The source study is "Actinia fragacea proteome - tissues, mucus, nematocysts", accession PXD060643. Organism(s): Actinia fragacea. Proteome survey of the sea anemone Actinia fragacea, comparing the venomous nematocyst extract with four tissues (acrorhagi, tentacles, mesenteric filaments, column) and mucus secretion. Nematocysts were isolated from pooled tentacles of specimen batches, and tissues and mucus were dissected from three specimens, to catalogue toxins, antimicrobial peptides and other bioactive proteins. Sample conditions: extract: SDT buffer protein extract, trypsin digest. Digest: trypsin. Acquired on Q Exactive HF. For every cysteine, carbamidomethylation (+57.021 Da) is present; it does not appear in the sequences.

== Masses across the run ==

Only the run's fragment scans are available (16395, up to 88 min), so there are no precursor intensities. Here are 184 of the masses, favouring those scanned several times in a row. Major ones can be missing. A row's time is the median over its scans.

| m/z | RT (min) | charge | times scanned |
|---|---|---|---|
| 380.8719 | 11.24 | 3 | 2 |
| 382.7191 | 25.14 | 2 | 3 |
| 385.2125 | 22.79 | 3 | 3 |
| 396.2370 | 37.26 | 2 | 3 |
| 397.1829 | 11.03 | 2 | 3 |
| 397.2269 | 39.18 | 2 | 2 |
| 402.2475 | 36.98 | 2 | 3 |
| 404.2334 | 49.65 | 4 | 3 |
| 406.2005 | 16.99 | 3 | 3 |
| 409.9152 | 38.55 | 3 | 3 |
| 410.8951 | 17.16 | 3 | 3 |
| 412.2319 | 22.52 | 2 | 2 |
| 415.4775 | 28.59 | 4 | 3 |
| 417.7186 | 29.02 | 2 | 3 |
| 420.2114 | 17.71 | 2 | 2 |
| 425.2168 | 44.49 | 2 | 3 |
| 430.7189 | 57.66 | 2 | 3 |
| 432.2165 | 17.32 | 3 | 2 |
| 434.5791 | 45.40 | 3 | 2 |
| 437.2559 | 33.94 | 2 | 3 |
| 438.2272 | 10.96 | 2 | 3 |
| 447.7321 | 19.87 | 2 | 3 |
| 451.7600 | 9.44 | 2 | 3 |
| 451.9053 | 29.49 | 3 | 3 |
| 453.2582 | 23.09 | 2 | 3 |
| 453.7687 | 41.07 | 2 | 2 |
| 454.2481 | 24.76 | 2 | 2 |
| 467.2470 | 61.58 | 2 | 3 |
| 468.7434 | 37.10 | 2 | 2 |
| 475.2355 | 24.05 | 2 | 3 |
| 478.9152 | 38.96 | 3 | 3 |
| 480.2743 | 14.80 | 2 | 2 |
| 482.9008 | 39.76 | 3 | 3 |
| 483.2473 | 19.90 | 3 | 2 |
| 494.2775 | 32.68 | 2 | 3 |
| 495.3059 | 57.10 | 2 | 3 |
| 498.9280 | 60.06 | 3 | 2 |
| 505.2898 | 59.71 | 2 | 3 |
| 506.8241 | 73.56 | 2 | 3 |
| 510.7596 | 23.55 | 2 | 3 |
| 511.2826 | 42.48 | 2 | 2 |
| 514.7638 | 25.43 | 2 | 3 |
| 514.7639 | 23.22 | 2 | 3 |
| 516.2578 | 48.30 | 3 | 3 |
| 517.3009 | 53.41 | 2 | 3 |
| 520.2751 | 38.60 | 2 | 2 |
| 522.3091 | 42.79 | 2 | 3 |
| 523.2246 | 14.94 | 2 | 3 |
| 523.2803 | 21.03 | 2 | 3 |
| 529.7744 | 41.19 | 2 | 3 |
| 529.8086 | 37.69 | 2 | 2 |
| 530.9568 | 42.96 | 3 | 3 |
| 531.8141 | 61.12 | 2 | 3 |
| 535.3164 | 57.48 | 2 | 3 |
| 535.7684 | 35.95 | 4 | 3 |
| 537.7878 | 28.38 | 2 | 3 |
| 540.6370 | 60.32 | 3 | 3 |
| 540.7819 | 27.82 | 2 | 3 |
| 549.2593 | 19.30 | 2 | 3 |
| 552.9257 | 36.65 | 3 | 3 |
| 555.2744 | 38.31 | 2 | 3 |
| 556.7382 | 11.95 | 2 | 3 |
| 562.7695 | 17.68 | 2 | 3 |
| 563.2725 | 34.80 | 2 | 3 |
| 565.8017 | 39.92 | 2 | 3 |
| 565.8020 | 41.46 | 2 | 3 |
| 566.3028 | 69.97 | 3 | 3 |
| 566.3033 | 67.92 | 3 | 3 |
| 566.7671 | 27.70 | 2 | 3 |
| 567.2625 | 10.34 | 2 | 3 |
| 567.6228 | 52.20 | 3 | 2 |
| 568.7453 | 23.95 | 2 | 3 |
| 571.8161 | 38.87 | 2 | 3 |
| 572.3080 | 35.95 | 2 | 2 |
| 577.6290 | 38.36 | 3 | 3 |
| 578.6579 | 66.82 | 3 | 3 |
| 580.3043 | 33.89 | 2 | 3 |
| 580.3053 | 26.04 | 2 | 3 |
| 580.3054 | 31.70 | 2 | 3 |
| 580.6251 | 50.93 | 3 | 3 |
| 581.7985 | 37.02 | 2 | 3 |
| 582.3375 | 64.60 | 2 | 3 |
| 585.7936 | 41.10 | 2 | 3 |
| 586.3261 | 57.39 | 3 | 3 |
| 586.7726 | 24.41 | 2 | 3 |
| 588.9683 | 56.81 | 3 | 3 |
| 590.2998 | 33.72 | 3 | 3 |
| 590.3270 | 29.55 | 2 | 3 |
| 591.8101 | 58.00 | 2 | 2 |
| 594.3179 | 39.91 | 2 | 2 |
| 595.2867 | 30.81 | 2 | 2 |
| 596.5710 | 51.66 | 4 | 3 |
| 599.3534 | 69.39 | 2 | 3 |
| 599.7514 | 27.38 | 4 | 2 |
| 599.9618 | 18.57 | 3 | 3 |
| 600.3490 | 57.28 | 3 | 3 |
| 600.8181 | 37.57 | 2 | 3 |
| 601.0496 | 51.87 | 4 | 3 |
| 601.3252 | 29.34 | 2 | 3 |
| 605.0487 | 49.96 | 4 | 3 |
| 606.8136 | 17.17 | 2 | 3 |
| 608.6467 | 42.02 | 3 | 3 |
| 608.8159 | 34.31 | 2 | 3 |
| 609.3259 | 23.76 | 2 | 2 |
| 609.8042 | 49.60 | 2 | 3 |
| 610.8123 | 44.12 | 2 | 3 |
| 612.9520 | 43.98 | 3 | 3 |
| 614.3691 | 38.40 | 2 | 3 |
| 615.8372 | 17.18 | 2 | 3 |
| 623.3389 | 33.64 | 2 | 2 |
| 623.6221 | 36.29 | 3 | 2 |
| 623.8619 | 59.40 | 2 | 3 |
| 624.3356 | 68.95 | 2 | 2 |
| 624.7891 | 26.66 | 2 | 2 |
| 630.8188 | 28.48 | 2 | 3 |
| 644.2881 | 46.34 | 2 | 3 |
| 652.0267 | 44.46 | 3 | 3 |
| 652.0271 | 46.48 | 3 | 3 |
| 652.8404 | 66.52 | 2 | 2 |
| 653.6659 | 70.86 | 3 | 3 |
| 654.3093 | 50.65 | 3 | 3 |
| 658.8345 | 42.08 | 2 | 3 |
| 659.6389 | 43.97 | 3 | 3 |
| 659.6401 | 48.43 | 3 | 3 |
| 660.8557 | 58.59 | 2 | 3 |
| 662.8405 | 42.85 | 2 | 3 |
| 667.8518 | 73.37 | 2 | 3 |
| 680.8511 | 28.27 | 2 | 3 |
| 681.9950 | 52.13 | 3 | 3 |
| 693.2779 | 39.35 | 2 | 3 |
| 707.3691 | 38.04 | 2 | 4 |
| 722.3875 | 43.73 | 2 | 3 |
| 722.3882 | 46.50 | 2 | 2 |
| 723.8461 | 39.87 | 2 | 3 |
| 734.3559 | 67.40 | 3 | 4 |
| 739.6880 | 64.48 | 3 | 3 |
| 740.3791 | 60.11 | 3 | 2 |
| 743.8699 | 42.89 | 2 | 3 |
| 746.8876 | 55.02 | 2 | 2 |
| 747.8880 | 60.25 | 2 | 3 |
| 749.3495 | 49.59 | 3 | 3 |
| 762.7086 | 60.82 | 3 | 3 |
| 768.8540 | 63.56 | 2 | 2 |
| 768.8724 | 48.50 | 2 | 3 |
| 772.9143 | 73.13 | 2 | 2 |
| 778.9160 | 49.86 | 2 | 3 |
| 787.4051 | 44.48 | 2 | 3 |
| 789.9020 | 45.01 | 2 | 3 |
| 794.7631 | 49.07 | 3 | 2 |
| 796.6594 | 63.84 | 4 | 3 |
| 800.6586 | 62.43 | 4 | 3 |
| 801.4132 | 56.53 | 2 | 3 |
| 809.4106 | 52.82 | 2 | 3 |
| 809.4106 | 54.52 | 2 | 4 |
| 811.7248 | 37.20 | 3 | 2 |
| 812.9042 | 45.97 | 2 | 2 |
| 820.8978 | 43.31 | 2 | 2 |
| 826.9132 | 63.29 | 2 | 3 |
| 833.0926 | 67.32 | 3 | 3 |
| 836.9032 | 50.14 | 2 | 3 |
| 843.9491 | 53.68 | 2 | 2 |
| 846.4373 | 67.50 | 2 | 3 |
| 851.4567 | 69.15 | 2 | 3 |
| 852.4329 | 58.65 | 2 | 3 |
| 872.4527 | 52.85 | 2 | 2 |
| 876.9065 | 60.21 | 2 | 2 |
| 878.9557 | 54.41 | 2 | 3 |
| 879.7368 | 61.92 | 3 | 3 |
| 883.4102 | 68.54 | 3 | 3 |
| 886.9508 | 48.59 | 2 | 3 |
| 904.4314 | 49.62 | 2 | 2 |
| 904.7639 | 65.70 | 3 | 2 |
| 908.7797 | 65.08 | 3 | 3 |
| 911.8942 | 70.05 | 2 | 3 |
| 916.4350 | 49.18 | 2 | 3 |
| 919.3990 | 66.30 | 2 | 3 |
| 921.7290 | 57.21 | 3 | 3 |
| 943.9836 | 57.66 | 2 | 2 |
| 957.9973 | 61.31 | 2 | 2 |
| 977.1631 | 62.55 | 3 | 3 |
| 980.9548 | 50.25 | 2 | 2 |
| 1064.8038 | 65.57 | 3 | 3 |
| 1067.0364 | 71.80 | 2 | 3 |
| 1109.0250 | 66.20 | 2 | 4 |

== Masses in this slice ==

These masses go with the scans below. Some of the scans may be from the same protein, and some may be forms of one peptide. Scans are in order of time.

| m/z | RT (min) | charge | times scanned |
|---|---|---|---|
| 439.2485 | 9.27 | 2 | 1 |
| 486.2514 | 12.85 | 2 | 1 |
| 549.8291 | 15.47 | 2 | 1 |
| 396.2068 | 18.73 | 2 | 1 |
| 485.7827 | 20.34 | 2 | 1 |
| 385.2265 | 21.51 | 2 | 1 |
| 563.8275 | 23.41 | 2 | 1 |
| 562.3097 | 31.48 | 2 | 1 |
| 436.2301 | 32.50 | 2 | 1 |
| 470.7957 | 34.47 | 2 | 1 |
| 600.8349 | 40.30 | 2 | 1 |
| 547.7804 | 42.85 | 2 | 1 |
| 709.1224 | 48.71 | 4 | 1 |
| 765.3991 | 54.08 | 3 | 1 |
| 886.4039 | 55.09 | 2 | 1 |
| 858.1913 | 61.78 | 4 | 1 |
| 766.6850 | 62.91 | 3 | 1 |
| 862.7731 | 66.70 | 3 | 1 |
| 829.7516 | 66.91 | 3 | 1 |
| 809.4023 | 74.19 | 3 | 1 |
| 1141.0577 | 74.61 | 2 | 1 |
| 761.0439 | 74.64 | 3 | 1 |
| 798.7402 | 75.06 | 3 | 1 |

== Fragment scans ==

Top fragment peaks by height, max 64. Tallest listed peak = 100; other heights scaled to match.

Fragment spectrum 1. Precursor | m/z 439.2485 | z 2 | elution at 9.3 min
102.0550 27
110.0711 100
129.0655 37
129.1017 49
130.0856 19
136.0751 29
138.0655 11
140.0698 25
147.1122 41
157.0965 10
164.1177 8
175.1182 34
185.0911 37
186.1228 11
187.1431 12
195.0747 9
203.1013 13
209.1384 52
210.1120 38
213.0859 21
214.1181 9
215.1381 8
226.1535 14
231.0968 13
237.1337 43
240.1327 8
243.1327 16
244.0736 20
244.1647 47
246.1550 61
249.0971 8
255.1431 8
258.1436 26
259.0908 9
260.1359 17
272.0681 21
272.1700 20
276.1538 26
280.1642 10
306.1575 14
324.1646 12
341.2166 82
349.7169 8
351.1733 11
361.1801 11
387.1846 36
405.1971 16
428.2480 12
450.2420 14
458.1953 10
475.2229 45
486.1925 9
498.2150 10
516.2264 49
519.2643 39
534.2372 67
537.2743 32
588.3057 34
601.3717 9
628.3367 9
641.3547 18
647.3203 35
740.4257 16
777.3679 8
Assigned peaks: imm. H (110.0711); y1-H2O (129.1017); y1-NH3 (130.0856); y1 (147.1122); a2 (209.1384); y2-H2O (226.1535); b2 (237.1337); y2 (244.1647); b5-H2O++ (260.1359); y3 (341.2166); b3 (351.1733); y4 (428.2480); b4 (450.2420); b5-H2O (519.2643); b5 (537.2743); y6 (641.3547); y7 (740.4257)
First choice: HVNVSPPK
Probability correct: 0.99
Source protein: Filamin-A-like (LOC116305872, A0A6P8IWE9, Actinia tenebrosa)

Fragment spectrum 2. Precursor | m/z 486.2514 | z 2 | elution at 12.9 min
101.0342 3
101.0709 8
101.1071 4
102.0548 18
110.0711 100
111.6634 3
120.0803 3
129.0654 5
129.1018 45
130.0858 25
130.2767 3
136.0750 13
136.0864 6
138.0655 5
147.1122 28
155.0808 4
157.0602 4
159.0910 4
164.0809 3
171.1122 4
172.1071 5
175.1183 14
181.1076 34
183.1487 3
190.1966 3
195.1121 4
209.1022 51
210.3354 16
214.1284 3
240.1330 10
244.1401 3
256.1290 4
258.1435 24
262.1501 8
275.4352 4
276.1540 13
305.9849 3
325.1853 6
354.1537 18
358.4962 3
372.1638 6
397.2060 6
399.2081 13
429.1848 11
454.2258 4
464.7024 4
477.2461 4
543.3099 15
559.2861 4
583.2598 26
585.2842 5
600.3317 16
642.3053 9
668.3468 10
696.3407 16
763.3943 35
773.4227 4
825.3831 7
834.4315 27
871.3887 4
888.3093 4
Assigned peaks: imm. K (101.1071); imm. E (102.0548); imm. H (110.0711); y1-H2O (129.1018); y1-NH3 (130.0858); imm. Y (136.0750); y1 (147.1122); int(GP) (155.0808); int(GL) (171.1122); a2 (181.1076); b2 (209.1022); y2-H2O (258.1435); y2 (276.1540); int(GPGL) (325.1853); b3-H2O (354.1537); b3 (372.1638); int(PGLE) (397.2060); b4 (429.1848); parent-H2O++ (477.2461); y5 (543.3099); b6 (583.2598); y6 (600.3317); a7 (668.3468); b7 (696.3407); y7 (763.3943); b8 (825.3831); y8 (834.4315)
First choice: HAYGPGLEK
Probability correct: 0.99
Source protein: Filamin-A-like (LOC116305872, A0A6P8IWE9, Actinia tenebrosa)

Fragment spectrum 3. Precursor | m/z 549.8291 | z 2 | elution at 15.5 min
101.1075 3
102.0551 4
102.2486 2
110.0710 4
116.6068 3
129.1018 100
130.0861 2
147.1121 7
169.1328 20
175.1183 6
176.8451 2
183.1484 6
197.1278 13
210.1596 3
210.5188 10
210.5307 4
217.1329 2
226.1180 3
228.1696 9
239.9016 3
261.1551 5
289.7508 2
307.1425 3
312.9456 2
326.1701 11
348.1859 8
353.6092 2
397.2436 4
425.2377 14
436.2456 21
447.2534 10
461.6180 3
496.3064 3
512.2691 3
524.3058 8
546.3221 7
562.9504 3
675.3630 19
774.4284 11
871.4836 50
Assigned peaks: a1 (101.1075); imm. E (102.0551); y1-H2O (129.1018); y1-NH3 (130.0861); y1 (147.1121); b2-H2O (210.1596); b2 (228.1696); y2 (261.1551); int(PVE) (326.1701); y3 (348.1859); int(VPVE) (425.2377); y8++ (436.2456); y4 (447.2534); int(PVEVV) (524.3058); y5 (546.3221); y6 (675.3630); y7 (774.4284); y8 (871.4836)
First choice: KVPVEVVSNK
Probability correct: 0.99
Source protein: Filamin-A-like (LOC116305872, A0A6P8IWE9, Actinia tenebrosa)

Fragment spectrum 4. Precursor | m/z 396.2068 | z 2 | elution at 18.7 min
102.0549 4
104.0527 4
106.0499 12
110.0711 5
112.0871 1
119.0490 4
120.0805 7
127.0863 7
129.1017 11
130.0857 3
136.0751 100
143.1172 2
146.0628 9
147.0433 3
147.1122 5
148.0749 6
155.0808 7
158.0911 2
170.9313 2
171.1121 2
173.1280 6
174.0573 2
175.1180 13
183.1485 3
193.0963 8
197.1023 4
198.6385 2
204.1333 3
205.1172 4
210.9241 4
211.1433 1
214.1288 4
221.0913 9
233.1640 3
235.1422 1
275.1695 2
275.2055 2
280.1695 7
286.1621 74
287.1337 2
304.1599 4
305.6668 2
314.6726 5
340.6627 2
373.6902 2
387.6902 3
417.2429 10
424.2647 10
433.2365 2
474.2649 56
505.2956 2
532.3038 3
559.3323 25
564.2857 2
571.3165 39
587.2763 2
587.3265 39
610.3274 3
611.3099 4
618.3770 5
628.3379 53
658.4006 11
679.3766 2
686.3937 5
Assigned peaks: imm. E (102.0549); imm. R-NH3 (112.0871); int(GP-CO) (127.0863); imm. Y (136.0751); int(GL-CO) (143.1172); int(GP) (155.0808); y1-NH3 (158.0911); int(GL) (171.1121); y1 (175.1180); a2 (193.0963); b2 (221.0913); y5++ (286.1621); y2-NH3 (287.1337); y2 (304.1599); y6-H2O++ (305.6668); y6++ (314.6726); parent-NH3++ (387.6902); y3 (417.2429); y4 (474.2649); y5 (571.3165); y6-H2O (610.3274); y6-NH3 (611.3099); y6 (628.3379)
First choice: YGPGLER
Probability correct: 0.99
Source protein: Filamin-A-like (LOC116305872, A0A6P8IWE9, Actinia tenebrosa)

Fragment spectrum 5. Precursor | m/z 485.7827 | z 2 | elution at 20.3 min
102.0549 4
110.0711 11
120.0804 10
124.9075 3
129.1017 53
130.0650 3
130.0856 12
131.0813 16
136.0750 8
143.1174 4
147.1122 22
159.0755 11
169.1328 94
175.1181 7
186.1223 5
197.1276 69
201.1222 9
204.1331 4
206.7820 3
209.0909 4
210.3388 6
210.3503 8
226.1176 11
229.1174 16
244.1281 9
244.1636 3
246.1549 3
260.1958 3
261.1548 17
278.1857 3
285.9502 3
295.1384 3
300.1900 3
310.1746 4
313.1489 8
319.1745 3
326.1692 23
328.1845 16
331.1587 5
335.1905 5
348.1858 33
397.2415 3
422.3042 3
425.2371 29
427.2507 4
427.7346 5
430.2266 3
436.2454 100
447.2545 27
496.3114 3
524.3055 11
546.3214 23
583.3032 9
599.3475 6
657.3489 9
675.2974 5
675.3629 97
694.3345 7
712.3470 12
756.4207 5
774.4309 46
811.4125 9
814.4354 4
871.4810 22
Compared with scan 3, the neutral mass is about 128.09 Da lighter. Recurring here: that scan's y2, y3, y4, y5, y6, y7, y8 and y8++.
Assigned peaks: imm. E (102.0549); y1-H2O (129.1017); y1-NH3 (130.0856); y1 (147.1122); a2 (169.1328); b2 (197.1276); int(VE-CO) (201.1222); int(VE) (229.1174); y2-NH3 (244.1281); y2 (261.1548); b3-H2O (278.1857); int(VEV-H2O) (310.1746); int(PVE) (326.1692); int(VEV) (328.1845); y3-NH3 (331.1587); y3 (348.1858); a4 (397.2415); b4 (425.2371); int(VEVV) (427.2507); y8-NH3++ (427.7346); y4-NH3 (430.2266); y8++ (436.2454); y4 (447.2545); a5 (496.3114); b5 (524.3055); y5 (546.3214); y6-H2O (657.3489); y6 (675.3629); y7-H2O (756.4207); y7 (774.4309); y8 (871.4810)
First choice: VPVEVVSNK
Probability correct: 0.99
Source protein: Filamin-A-like (LOC116305872, A0A6P8IWE9, Actinia tenebrosa)

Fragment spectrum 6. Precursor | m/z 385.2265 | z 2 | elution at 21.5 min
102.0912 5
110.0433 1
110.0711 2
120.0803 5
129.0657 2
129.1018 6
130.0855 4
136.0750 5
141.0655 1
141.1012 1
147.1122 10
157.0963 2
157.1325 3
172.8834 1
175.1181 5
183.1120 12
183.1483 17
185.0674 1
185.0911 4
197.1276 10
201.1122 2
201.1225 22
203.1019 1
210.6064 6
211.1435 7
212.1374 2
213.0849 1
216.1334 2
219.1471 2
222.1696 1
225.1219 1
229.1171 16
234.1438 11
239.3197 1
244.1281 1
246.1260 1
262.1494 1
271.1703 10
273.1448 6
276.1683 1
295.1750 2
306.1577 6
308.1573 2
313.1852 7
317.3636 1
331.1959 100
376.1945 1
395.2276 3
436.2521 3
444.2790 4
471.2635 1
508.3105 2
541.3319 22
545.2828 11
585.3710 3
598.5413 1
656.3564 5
Assigned peaks: y1-H2O (129.1018); y1-NH3 (130.0855); y1 (147.1122); int(PS-CO) (157.0963); int(PI-CO) (183.1483); int(PS) (185.0911); a2 (201.1225); int(PI) (211.1435); int(DP) (213.0849); y2-H2O (216.1334); b2 (229.1171); y2 (234.1438); y5++ (271.1703); b3-H2O (308.1573); y3-H2O (313.1852); y3 (331.1959); int(PIPS) (395.2276); y4 (444.2790); y5 (541.3319); y6 (656.3564)
First choice: IDPIPSK
Probability correct: 0.99
Source protein: Filamin-A-like (LOC116305872, A0A6P8IWE9, Actinia tenebrosa)

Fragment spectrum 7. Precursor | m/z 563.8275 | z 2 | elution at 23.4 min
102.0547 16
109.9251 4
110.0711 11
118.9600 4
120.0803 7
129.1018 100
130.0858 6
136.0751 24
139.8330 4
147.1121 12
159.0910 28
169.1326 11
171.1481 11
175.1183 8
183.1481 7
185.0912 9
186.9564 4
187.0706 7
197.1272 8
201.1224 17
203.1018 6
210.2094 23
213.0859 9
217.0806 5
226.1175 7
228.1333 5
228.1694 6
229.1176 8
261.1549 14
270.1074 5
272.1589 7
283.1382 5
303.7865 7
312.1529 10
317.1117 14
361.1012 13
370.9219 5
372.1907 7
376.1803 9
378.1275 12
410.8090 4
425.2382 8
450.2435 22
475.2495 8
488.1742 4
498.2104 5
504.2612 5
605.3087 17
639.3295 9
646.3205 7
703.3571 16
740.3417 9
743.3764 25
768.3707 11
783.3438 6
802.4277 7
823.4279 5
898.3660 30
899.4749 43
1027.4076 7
Assigned peaks: y1-H2O (129.1018); y1-NH3 (130.0858); y1 (147.1121); b2 (228.1694); y2 (261.1549); int(PVD) (312.1529); y3 (376.1803); b8-NH3++ (425.2382); y8++ (450.2435); y4 (475.2495); int(PVDIVD) (639.3295); y6 (703.3571); y7 (802.4277); y8 (899.4749)
First choice: KVPVDIVDNK
Probability correct: 0.99
Source protein: Filamin-A-like (LOC116305872, A0A6P8IWE9, Actinia tenebrosa)

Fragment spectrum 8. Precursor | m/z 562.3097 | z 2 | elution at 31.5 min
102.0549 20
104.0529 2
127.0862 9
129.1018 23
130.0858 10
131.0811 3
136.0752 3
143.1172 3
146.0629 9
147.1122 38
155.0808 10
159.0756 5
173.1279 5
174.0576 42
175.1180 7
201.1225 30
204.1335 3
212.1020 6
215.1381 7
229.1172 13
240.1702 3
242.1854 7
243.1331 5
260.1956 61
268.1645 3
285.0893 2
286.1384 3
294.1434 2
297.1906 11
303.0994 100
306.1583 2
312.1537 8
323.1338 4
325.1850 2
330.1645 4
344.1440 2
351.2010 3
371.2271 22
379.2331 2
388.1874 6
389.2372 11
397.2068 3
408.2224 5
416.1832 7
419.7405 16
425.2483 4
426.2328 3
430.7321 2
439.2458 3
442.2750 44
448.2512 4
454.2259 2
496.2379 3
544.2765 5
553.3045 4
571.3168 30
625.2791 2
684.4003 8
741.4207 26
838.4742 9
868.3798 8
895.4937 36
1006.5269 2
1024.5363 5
Assigned peaks: imm. E (102.0549); y1 (175.1180); a2 (201.1225); int(GPG) (212.1020); b2 (229.1172); int(PGI) (268.1645); b3 (286.1384); int(GPGI) (325.1850); int(PGIE) (397.2068); y8++ (419.7405); y4-NH3 (425.2483); y9-H2O++ (439.2458); y4 (442.2750); y9++ (448.2512); y5 (571.3168); y6 (684.4003); y7 (741.4207); y8 (838.4742); y9 (895.4937); y10-H2O (1006.5269); y10 (1024.5363)
First choice: VEGPGIEPGIR
Probability correct: 0.99
Source protein: Filamin-A-like (LOC116305872, A0A6P8IWE9, Actinia tenebrosa)

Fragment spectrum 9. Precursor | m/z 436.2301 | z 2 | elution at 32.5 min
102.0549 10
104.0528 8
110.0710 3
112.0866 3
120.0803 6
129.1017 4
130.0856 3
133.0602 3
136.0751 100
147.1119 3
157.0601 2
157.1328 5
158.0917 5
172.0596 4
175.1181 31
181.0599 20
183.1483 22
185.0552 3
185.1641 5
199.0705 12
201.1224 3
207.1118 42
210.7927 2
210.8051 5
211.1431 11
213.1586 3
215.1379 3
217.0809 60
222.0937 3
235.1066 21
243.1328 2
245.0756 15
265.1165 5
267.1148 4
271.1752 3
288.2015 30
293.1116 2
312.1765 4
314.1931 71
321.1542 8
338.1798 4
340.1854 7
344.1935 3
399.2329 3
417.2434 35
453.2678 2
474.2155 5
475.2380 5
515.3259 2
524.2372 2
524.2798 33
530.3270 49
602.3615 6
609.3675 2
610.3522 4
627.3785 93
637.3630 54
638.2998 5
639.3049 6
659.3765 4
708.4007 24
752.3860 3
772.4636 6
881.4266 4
Assigned peaks: imm. E (102.0549); imm. R-NH3 (112.0866); y1-NH3 (158.0917); y1 (175.1181); int(PL-CO) (183.1483); int(PL) (211.1431); int(LE-CO) (215.1379); a2 (217.0809); int(LE) (243.1328); b2 (245.0756); y2-NH3 (271.1752); y2 (288.2015); y5++ (314.1931); int(EPL) (340.1854); y3-H2O (399.2329); y3 (417.2434); int(PLEL) (453.2678); y4 (530.3270); y5-H2O (609.3675); y5-NH3 (610.3522); y5 (627.3785)
First choice: DEPLELR
Probability correct: 0.99
Source protein: Filamin-A-like (LOC116305872, A0A6P8IWE9, Actinia tenebrosa)

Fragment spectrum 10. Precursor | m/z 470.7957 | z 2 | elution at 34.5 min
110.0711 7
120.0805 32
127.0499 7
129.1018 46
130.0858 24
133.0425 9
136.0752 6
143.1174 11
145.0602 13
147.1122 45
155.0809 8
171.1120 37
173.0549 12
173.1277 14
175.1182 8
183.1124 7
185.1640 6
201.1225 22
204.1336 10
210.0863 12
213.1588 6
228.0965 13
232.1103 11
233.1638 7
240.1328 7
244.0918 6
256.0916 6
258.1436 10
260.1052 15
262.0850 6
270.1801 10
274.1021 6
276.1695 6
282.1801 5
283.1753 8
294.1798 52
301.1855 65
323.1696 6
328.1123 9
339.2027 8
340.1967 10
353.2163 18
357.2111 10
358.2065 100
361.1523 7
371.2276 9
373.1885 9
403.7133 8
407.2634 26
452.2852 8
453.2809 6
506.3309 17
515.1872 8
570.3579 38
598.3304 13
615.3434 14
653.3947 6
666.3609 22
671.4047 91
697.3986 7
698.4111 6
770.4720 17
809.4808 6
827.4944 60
Assigned peaks: y1-H2O (129.1018); y1-NH3 (130.0858); a2 (143.1174); y1 (147.1122); int(GP) (155.0809); b2 (171.1120); int(VT-CO) (173.1277); int(VT-H2O) (183.1124); int(VI-CO) (185.1640); int(VT) (201.1225); y2 (204.1336); int(VI) (213.1588); int(GVT-H2O) (240.1328); int(GVT) (258.1436); b3 (270.1801); y3-H2O (283.1753); y3 (301.1855); y4-H2O (340.1967); b4-H2O (353.2163); int(GVTV) (357.2111); y4 (358.2065); b4 (371.2276); b5-H2O (452.2852); y6 (570.3579); y7-H2O (653.3947); y7 (671.4047); y8 (770.4720); y9-H2O (809.4808); y9 (827.4944)
First choice: LGVTVIGPGK
Probability correct: 0.99
Source protein: Filamin-A-like (LOC116305872, A0A6P8IWE9, Actinia tenebrosa)

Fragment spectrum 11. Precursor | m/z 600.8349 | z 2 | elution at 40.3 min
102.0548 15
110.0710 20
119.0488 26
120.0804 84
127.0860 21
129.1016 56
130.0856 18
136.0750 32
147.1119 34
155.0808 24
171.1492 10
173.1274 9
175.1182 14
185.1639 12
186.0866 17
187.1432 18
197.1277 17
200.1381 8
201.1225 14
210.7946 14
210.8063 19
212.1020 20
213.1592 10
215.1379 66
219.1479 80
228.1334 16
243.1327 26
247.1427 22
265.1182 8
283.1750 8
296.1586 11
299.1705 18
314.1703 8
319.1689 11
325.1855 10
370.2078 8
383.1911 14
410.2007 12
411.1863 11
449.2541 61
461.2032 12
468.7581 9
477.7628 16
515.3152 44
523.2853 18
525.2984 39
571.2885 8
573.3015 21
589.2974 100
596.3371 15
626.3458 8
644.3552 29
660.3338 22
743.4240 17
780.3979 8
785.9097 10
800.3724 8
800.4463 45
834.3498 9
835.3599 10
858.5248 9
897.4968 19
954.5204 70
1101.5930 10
Assigned peaks: imm. E (102.0548); imm. F (120.0804); y1-H2O (129.1016); y1-NH3 (130.0856); y1 (147.1119); int(GPG) (212.1020); a2 (219.1479); b2 (247.1427); y6-NH3++ (314.1703); int(PGVE) (383.1911); y9++ (449.2541); y10-H2O++ (468.7581); y10++ (477.7628); y5 (515.3152); y6-H2O (626.3458); y6 (644.3552); y7 (743.4240); y8 (800.4463); y9 (897.4968); y10 (954.5204); y11 (1101.5930)
First choice: VFGPGVEPTGLK
Probability correct: 0.99
Source protein: Filamin-A-like (LOC116305872, A0A6P8IWE9, Actinia tenebrosa)

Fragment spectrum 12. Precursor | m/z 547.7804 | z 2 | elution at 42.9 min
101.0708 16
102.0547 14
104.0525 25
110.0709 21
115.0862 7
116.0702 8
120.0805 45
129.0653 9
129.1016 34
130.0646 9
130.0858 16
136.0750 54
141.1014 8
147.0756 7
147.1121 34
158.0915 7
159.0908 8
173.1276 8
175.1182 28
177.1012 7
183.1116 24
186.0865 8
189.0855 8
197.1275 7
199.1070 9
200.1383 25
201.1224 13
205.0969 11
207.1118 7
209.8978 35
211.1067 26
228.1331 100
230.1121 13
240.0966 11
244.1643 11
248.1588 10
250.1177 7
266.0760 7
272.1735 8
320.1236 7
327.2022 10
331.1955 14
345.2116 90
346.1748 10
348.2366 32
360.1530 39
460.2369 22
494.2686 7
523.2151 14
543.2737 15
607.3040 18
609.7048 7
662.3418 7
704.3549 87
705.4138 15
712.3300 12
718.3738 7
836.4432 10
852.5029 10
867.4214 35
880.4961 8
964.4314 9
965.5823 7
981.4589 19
Assigned peaks: imm. F (120.0805); y1-H2O (129.1016); y1-NH3 (130.0858); imm. Y (136.0750); y1 (147.1121); int(PT) (199.1070); a2 (200.1383); b2-NH3 (211.1067); b2 (228.1331); y2 (248.1588); y3-H2O (327.2022); y3 (345.2116); int(PFD) (360.1530); y4 (460.2369); int(YPFD) (523.2151); y5 (607.3040); y6 (704.3549); y7 (867.4214); y8-NH3 (964.4314); y8 (981.4589)
First choice: INYPFDPTK
Probability correct: 0.99
Source protein: Filamin-A-like (LOC116305872, A0A6P8IWE9, Actinia tenebrosa)

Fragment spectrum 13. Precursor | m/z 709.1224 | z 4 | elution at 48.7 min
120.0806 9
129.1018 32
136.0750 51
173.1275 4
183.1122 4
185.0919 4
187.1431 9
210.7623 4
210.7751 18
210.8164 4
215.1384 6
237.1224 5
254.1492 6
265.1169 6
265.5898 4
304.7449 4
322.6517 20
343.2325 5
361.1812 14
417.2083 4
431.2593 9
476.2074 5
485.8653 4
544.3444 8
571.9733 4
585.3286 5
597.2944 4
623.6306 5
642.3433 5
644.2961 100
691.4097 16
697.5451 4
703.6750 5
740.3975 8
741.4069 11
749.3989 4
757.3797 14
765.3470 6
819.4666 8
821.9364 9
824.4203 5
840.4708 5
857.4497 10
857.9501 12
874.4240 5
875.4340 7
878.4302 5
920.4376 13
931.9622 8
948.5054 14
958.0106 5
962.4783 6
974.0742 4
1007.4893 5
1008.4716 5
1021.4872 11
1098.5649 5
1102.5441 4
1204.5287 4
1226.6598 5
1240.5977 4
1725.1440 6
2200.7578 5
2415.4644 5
Assigned peaks: imm. Y (136.0750); a2 (187.1431); b2 (215.1384); int(PGV) (254.1492); y5-H2O++ (265.1169); y6++ (322.6517); b3 (343.2325); y3 (361.1812); int(PGVY) (417.2083); y4 (476.2074); b16+++ (571.9733); b6 (642.3433); y6 (644.2961); b14++ (740.3975); b7 (741.4069); y7 (757.3797); b15++ (821.9364); b8 (840.4708); b16++ (857.4497); b16++ 13C (857.9501); y8 (920.4376); b18-H2O++ (948.5054); y9 (1021.4872); b10 (1098.5649); y10-H2O (1102.5441); b11 (1226.6598)
First choice: TIKPDSVVEEKPGVYAVTYLPADEGR
Probability correct: 0.99
Source protein: Filamin-A-like (LOC116305872, A0A6P8IWE9, Actinia tenebrosa)

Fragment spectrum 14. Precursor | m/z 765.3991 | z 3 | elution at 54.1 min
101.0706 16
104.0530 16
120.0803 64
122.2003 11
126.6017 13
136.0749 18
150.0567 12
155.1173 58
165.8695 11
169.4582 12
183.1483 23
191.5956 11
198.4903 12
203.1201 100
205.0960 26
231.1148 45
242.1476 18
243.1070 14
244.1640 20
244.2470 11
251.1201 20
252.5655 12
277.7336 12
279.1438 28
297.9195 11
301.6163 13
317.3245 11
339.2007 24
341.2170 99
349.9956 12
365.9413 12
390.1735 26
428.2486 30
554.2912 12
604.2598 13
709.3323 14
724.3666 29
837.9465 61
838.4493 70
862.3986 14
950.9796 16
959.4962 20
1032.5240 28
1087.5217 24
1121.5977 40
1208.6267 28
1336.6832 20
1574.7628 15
Against scan 1, this peptide measures about 1416.69 Da heavier. Shared peaks include scan 1's y2, y3 and y4.
Assigned peaks: imm. Q (101.0706); imm. M (104.0530); imm. F (120.0803); a2 (203.1201); int(FG) (205.0960); b2 (231.1148); int(IQ) (242.1476); int(GGQ) (243.1070); y2 (244.1640); int(QPI) (339.2007); y3 (341.2170); int(FGGQ) (390.1735); y4 (428.2486); int(PIQQS) (554.2912); y13-NH3++ (724.3666); y15++ (837.9465); y15++ 13C (838.4493); y19++ (1032.5240); y10 (1121.5977); y11 (1208.6267); y12 (1336.6832)
First choice: VMFGGQPIQQSPFHVNVSPPK
Probability correct: 0.90
Source protein: Filamin-A-like (LOC116305872, A0A6P8IWE9, Actinia tenebrosa)

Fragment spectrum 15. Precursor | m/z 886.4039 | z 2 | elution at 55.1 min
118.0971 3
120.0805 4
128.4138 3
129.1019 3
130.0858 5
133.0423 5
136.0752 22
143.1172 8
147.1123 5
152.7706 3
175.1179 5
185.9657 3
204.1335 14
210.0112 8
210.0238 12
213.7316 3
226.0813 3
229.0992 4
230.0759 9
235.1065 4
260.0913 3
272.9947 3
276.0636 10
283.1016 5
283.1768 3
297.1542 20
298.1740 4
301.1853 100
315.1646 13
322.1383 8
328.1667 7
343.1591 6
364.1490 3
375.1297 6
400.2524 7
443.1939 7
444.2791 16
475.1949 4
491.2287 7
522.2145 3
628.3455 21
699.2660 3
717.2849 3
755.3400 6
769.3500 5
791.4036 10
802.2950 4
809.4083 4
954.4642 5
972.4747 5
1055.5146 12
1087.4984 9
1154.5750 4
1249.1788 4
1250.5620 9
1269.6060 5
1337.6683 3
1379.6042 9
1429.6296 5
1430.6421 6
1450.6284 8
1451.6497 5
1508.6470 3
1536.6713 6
Assigned peaks: y1-H2O (129.1019); y1-NH3 (130.0858); imm. C(cam) (133.0423); imm. Y (136.0752); y1 (147.1123); y2 (204.1335); int(PM) (229.0992); b3 (230.0759); int(CD) (276.0636); y3-H2O (283.1768); y3 (301.1853); a4 (315.1646); int(PMV) (328.1667); b4 (343.1591); int(CDV) (375.1297); y4 (400.2524); int(YPMV) (491.2287); y6 (628.3455); b7-H2O (699.2660); b7 (717.2849); y7 (791.4036); y8 (954.4642); y9 (1055.5146); y10 (1154.5750); y11 (1269.6060); y12 (1429.6296); y12 13C (1430.6421)
First choice: GDGICDVTYYPMVPGK
Probability correct: 0.99
Source protein: Filamin-A-like (LOC116305872, A0A6P8IWE9, Actinia tenebrosa)

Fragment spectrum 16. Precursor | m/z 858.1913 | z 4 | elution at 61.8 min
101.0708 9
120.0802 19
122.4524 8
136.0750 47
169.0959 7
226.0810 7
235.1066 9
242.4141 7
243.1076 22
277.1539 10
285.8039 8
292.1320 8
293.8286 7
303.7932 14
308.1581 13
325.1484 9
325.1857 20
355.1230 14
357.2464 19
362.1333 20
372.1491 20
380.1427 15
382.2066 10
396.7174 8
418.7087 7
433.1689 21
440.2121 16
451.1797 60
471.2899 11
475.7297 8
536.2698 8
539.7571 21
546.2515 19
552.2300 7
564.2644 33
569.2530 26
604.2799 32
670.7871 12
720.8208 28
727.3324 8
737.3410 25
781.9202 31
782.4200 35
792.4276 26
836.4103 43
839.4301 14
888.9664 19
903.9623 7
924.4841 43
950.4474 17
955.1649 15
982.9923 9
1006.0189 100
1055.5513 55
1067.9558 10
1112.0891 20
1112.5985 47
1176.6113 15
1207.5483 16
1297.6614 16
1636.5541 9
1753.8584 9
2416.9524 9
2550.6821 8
Assigned peaks: imm. Q (101.0708); imm. F (120.0802); imm. Y (136.0750); int(PA) (169.0959); int(YA) (235.1066); int(NQ) (243.1076); b3-NH3 (308.1581); b3 (325.1857); y3 (357.2464); int(NQE) (372.1491); int(PAVN) (382.2066); y7++ (396.7174); b4 (440.2121); y4 (471.2899); b5-NH3 (552.2300); b5 (569.2530); b7 (737.3410); y14++ (781.9202); y14++ 13C (782.4200); y7 (792.4276); b8 (836.4103); y15++ (839.4301); y16++ (888.9664); y17++ (924.4841); b9 (950.4474); y18++ (1006.0189); y19++ (1055.5513); y20++ (1112.0891); y20++ 13C (1112.5985); y21++ (1176.6113); b11 (1207.5483); y23++ (1297.6614)
First choice: NPIDEPAVNQELVYAVDARPVEAFPSHNPIK
Probability correct: 0.80
Could also be: PNIDEPAVNQELVYAVDARPVEAFPSHNPIK (prob. 0.15)
The order of two neighbouring residues is in doubt.
Source protein: Filamin-A-like (LOC116305872, A0A6P8IWE9, Actinia tenebrosa), if the peptide is right

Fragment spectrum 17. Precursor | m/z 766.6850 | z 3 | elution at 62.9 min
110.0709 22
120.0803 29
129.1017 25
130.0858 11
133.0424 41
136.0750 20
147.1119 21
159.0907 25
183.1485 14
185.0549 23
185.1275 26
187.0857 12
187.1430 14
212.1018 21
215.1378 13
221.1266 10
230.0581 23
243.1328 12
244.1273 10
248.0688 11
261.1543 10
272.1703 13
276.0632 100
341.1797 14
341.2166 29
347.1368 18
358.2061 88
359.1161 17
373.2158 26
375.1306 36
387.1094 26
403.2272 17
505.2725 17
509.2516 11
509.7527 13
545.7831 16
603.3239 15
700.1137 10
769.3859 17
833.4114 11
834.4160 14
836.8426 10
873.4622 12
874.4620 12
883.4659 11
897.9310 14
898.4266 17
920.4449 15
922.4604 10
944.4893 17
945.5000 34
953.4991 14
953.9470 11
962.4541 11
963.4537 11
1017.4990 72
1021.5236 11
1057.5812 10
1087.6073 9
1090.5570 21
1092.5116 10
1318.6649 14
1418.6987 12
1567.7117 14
Assigned peaks: none made
First choice: unassigned

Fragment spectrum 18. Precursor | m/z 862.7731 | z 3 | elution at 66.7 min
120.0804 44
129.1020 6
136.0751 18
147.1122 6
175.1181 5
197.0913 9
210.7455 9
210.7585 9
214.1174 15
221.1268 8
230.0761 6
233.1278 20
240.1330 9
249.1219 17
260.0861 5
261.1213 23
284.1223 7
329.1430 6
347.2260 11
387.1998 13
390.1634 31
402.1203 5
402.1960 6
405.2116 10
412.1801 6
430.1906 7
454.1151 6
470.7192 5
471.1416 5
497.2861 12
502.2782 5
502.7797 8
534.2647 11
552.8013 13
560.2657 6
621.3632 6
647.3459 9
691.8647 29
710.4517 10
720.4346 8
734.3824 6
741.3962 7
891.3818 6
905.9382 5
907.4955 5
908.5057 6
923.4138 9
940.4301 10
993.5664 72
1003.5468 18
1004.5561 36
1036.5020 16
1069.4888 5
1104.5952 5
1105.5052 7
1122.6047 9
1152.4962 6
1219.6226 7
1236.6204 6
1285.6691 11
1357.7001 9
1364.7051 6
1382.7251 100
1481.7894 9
Assigned peaks: imm. F (120.0804); y1-H2O (129.1020); imm. Y (136.0751); y1 (147.1122); b2-NH3 (197.0913); b2 (214.1174); int(TF-CO) (221.1268); int(ND) (230.0761); int(PY-CO) (233.1278); int(TF) (249.1219); int(DGS) (260.0861); int(PY) (261.1213); int(EPG) (284.1223); b3 (329.1430); y3 (347.2260); int(PYE) (390.1634); int(NDDG) (402.1203); int(GVTF) (405.2116); y9++ (497.2861); int(PGEHL) (534.2647); y10-H2O++ (552.8013); int(PGEHLI) (647.3459); y12++ (691.8647); y6 (710.4517); y13++ (741.3962); b10-H2O (940.4301); y9 (993.5664); y10-H2O (1104.5952); b11 (1105.5052); y10 (1122.6047); y11 (1285.6691); y12-H2O (1364.7051); y12 (1382.7251); y13 (1481.7894)
First choice: VNDDGSLGVTFVPYEPGEHLISIK
Probability correct: 0.90
Source protein: Filamin-A-like (LOC116305872, A0A6P8IWE9, Actinia tenebrosa)

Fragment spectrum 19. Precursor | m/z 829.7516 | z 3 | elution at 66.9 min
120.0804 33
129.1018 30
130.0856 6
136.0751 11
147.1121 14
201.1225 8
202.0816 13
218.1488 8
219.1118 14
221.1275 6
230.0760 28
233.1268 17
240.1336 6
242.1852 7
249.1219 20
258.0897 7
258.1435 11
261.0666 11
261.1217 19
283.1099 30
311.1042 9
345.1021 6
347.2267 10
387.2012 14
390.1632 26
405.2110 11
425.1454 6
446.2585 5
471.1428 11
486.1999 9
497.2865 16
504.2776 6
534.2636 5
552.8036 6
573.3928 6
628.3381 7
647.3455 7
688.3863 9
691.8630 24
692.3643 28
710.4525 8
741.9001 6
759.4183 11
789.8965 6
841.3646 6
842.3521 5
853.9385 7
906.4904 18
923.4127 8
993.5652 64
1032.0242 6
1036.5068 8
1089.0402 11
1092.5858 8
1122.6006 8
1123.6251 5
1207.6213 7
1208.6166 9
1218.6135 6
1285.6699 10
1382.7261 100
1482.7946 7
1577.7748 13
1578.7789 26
Compared with scan 18, this peptide measures about 99.06 Da lighter. Recurring here: scan 18's y3, y6, y9, y9++, y10, y11, y12 and y12++. Moved by the same mass: scan 18's b3 to 230.0760 (b2 here).
Assigned peaks: imm. F (120.0804); y1-H2O (129.1018); y1-NH3 (130.0856); imm. Y (136.0751); y1 (147.1121); int(SL) (201.1225); a2 (202.0816); int(TF-CO) (221.1275); b2 (230.0760); int(PY-CO) (233.1268); int(GSL-H2O) (240.1336); y2-H2O (242.1852); int(TF) (249.1219); int(GSL) (258.1435); int(PY) (261.1217); b3 (345.1021); y3 (347.2267); int(PYE) (390.1632); int(GVTF) (405.2110); b5-H2O (471.1428); y9++ (497.2865); int(PGEHL) (534.2636); y10-H2O++ (552.8036); y5 (573.3928); int(PGEHLI) (647.3455); y12++ (691.8630); y12++ 13C (692.3643); y6 (710.4525); b9-H2O (841.3646); b9-NH3 (842.3521); y9 (993.5652); y10 (1122.6006); y11 (1285.6699); y12 (1382.7261)
First choice: NDDGSLGVTFVPYEPGEHLISIK
Probability correct: 0.90
Source protein: Filamin-A-like (LOC116305872, A0A6P8IWE9, Actinia tenebrosa)

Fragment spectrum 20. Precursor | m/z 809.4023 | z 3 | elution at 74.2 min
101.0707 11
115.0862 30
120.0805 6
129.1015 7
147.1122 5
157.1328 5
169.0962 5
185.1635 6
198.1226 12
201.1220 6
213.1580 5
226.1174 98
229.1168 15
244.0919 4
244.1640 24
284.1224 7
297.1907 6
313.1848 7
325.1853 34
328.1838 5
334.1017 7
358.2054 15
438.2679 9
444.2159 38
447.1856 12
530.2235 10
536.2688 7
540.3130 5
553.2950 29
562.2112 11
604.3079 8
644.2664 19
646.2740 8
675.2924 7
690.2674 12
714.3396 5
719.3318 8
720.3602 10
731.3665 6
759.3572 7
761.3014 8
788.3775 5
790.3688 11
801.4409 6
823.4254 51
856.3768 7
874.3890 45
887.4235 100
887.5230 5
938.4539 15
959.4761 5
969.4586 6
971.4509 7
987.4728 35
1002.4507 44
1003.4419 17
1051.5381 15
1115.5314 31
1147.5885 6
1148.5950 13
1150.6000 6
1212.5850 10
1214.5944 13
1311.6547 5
Assigned peaks: imm. Q (101.0707); y1-H2O (129.1015); y1 (147.1122); a2 (157.1328); int(PA) (169.0962); int(VL-CO) (185.1635); int(PQ-CO) (198.1226); int(LD-CO) (201.1220); int(VL) (213.1580); int(PQ) (226.1174); int(LD) (229.1168); int(QD) (244.0919); y2 (244.1640); int(DPA) (284.1224); b3 (313.1848); int(PQV) (325.1853); int(VLD) (328.1838); int(DW[Dioxidation]) (334.1017); y3 (358.2054); int(IPQV) (438.2679); y8++ (444.2159); int(DW[Dioxidation]L) (447.1856); int(PADM[Oxidation]V) (530.2235); y5-CH4SO (540.3130); int(PQVLD) (553.2950); int(DW[Dioxidation]LD) (562.2112); y5 (604.3079); int(PADM[Oxidation]VN) (644.2664); b5 (646.2740); y6 (719.3318); y13++ (720.3602); a6 (731.3665); b6 (759.3572); y7 (790.3688); y8-CH4SO (823.4254); b7-H2O (856.3768); b7 (874.3890); y8 (887.4235); y9-CH4SO (938.4539); a8 (959.4761); b8-H2O (969.4586); b8 (987.4728); y9 (1002.4507); y10-CH4SO (1051.5381); y10 (1115.5314); y11-CH4SO (1150.6000); b10 (1212.5850); y11 (1214.5944); b11 (1311.6547)
First choice: LAQDW[Dioxidation]LDIPQVLDPADM[Oxidation]VNPK
Probability correct: 0.85
Source protein: Filamin-A-like (LOC116305872, A0A6P8IWE9, Actinia tenebrosa)

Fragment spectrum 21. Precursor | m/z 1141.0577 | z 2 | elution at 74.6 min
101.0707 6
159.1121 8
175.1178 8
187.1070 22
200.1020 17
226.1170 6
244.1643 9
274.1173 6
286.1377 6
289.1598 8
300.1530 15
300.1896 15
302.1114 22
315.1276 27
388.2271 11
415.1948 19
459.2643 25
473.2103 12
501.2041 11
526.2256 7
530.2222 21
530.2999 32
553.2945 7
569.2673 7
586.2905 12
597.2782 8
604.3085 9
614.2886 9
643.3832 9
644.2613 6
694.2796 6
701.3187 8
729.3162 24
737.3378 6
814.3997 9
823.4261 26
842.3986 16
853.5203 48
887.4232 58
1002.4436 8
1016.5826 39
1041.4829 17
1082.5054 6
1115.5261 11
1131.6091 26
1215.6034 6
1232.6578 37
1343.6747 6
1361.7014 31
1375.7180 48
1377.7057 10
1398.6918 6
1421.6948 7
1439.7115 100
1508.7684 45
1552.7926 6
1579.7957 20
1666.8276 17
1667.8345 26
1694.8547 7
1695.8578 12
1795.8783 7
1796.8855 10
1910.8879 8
Against scan 20, this peptide measures about 145.08 Da lighter. Shared peaks include that scan's y2, y5, y8, y9 and y10. Shifted by that mass: that scan's b7 to 729.3162 (b6 here), b8 to 842.3986 (b7 here).
Assigned peaks: imm. Q (101.0707); b2 (200.1020); y2 (244.1643); b3 (315.1276); int(DWL) (415.1948); a4 (473.2103); b4 (501.2041); int(DWLD) (530.2222); int(PQVLD) (553.2945); a5 (586.2905); y5 (604.3085); b5 (614.2886); y6-H2O (701.3187); b6 (729.3162); a7 (814.3997); y8-CH4SO (823.4261); b7 (842.3986); y8 (887.4232); y9 (1002.4436); y10 (1115.5261); y13-CH4SO (1375.7180); y13-H2O (1421.6948); y13 (1439.7115); y14 (1552.7926); y15 (1667.8345)
First choice: AQDWLDIPQVLDPADM[Oxidation]VNPK
Probability correct: 0.98
Source protein: Filamin-A-like (LOC116305872, A0A6P8IWE9, Actinia tenebrosa)

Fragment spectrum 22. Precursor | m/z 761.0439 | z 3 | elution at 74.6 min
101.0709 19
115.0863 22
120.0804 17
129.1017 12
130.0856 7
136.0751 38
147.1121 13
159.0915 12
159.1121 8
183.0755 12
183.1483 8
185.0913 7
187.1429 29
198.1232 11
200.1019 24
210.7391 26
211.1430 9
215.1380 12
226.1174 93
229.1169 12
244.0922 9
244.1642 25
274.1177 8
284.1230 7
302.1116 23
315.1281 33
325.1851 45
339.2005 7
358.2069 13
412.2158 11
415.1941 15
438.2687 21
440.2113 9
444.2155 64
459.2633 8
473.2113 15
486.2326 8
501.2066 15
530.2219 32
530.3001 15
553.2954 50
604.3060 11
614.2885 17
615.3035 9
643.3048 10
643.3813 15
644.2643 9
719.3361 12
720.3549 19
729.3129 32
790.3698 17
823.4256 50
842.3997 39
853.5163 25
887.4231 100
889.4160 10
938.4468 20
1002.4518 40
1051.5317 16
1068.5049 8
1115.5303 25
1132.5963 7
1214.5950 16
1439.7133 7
Same neutral mass as scan 21, in a different charge state and at about the same time. Recurring here: scan 21's b6, b7, y2, y5, y8, y9, y10 and y13.
Assigned peaks: imm. Q (101.0709); y1-H2O (129.1017); y1-NH3 (130.0856); y1 (147.1121); imm. W (159.0915); b2-NH3 (183.0755); int(IP-CO) (183.1483); int(PQ-CO) (198.1232); b2 (200.1019); int(IP) (211.1430); int(PQ) (226.1174); int(LD) (229.1169); int(QD) (244.0922); y2 (244.1642); int(DW-CO) (274.1177); int(DPA) (284.1230); int(DW) (302.1116); b3 (315.1281); int(PQV) (325.1851); int(IPQ) (339.2005); y3 (358.2069); y8-CH4SO++ (412.2158); int(DWL) (415.1941); int(IPQV) (438.2687); y8++ (444.2155); a4 (473.2113); b4 (501.2066); int(DWLD) (530.2219); int(PQVLD) (553.2954); y5 (604.3060); b5 (614.2885); int(PADM[Oxidation]VN) (644.2643); y6 (719.3361); y13++ (720.3549); b6 (729.3129); y7 (790.3698); y8-CH4SO (823.4256); b7 (842.3997); y8 (887.4231); y9-CH4SO (938.4468); y9 (1002.4518); y10-CH4SO (1051.5317); y10 (1115.5303); y11 (1214.5950); y13 (1439.7133)
First choice: AQDWLDIPQVLDPADM[Oxidation]VNPK
Probability correct: 0.99
Source protein: Filamin-A-like (LOC116305872, A0A6P8IWE9, Actinia tenebrosa)

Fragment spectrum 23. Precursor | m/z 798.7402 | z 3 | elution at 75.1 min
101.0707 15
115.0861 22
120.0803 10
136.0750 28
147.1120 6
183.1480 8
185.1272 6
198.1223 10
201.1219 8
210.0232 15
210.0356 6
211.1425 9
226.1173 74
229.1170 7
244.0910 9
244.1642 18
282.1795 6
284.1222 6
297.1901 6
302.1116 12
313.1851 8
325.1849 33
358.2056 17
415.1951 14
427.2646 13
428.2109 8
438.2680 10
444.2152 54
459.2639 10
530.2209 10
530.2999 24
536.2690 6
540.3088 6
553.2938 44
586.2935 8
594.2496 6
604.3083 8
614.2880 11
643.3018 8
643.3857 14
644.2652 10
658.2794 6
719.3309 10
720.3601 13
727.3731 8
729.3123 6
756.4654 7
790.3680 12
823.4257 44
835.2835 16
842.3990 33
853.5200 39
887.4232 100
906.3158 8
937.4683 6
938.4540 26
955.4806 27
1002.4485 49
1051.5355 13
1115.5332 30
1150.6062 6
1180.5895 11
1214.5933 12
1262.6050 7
Against scan 20, this peptide measures about 31.99 Da lighter. Recurring here: that scan's y6, y7, y8, y8++, y9, y10, y11 and y13++. Shifted by that mass: scan 20's b5 to 614.2880, b6 to 727.3731, b7 to 842.3990, b8 to 955.4806, b10 to 1180.5895.
Assigned peaks: imm. Q (101.0707); y1 (147.1120); int(IP-CO) (183.1480); b2 (185.1272); int(PQ-CO) (198.1223); int(LD-CO) (201.1219); int(IP) (211.1425); int(PQ) (226.1173); int(LD) (229.1170); int(QD) (244.0910); y2 (244.1642); int(DPA) (284.1222); int(DW) (302.1116); b3 (313.1851); int(PQV) (325.1849); y3 (358.2056); int(DWL) (415.1951); b4 (428.2109); int(IPQV) (438.2680); y8++ (444.2152); int(DWLD) (530.2209); y5-CH4SO (540.3088); int(PQVLD) (553.2938); a5 (586.2935); y5 (604.3083); b5 (614.2880); int(PADM[Oxidation]VN) (644.2652); y6 (719.3309); y13++ (720.3601); b6 (727.3731); y7 (790.3680); y8-CH4SO (823.4257); b7 (842.3990); y8 (887.4232); b8-H2O (937.4683); b8-NH3 (938.4540); b8 (955.4806); y9 (1002.4485); y10-CH4SO (1051.5355); y10 (1115.5332); y11-CH4SO (1150.6062); b10 (1180.5895); y11 (1214.5933)
First choice: LAQDWLDIPQVLDPADM[Oxidation]VNPK
Probability correct: 0.99
Source protein: Filamin-A-like (LOC116305872, A0A6P8IWE9, Actinia tenebrosa)

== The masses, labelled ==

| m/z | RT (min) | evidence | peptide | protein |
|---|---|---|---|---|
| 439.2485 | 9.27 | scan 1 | HVNVSPPK | Filamin-A-like (A0A6P8IWE9) |
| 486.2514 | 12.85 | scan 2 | HAYGPGLEK | Filamin-A-like (A0A6P8IWE9) |
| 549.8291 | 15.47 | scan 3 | KVPVEVVSNK | Filamin-A-like (A0A6P8IWE9) |
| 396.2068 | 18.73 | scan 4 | YGPGLER | Filamin-A-like (A0A6P8IWE9) |
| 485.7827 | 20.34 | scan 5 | VPVEVVSNK | Filamin-A-like (A0A6P8IWE9) |
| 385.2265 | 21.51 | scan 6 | IDPIPSK | Filamin-A-like (A0A6P8IWE9) |
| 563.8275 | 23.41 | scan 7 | KVPVDIVDNK | Filamin-A-like (A0A6P8IWE9) |
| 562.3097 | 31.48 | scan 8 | VEGPGIEPGIR | Filamin-A-like (A0A6P8IWE9) |
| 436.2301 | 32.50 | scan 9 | DEPLELR | Filamin-A-like (A0A6P8IWE9) |
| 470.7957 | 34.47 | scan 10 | LGVTVIGPGK | Filamin-A-like (A0A6P8IWE9) |
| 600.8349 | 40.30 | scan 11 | VFGPGVEPTGLK | Filamin-A-like (A0A6P8IWE9) |
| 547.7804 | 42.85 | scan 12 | INYPFDPTK | Filamin-A-like (A0A6P8IWE9) |
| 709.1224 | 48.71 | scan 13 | TIKPDSVVEEKPGVYAVTYLPADEGR | Filamin-A-like (A0A6P8IWE9) |
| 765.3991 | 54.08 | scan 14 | VMFGGQPIQQSPFHVNVSPPK | Filamin-A-like (A0A6P8IWE9) |
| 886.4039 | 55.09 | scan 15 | GDGICDVTYYPMVPGK | Filamin-A-like (A0A6P8IWE9) |
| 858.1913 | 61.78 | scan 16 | NPIDEPAVNQELVYAVDARPVEAFPSHNPIK (uncertain) | Filamin-A-like (A0A6P8IWE9), if the peptide is right |
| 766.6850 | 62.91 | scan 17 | unassigned | - |
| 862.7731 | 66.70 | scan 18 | VNDDGSLGVTFVPYEPGEHLISIK | Filamin-A-like (A0A6P8IWE9) |
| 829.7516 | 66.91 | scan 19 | NDDGSLGVTFVPYEPGEHLISIK | Filamin-A-like (A0A6P8IWE9) |
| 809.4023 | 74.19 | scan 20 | LAQDW[Dioxidation]LDIPQVLDPADM[Oxidation]VNPK | Filamin-A-like (A0A6P8IWE9) |
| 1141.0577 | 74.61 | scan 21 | AQDWLDIPQVLDPADM[Oxidation]VNPK | Filamin-A-like (A0A6P8IWE9) |
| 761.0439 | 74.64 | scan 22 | AQDWLDIPQVLDPADM[Oxidation]VNPK | Filamin-A-like (A0A6P8IWE9) |
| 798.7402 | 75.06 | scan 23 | LAQDWLDIPQVLDPADM[Oxidation]VNPK | Filamin-A-like (A0A6P8IWE9) |

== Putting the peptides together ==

- Scans 1, 2, 3, 4, 5, 6, 7, 8, 9, 10, 11, 12, 13, 14, 15, 18, 19, 20, 21, 22 and 23: 19 peptides of Filamin-A-like (LOC116305872, A0A6P8IWE9, Actinia tenebrosa). These scans cover residues 215-235, 301-310, 439-466, 469-480, 564-572, 611-626, 699-708, 836-844, 847-857, 1139-1145, 1273-1298, 1466-1475 and 1750-1780 of its 2923 residues. Scan 16 may belong here too.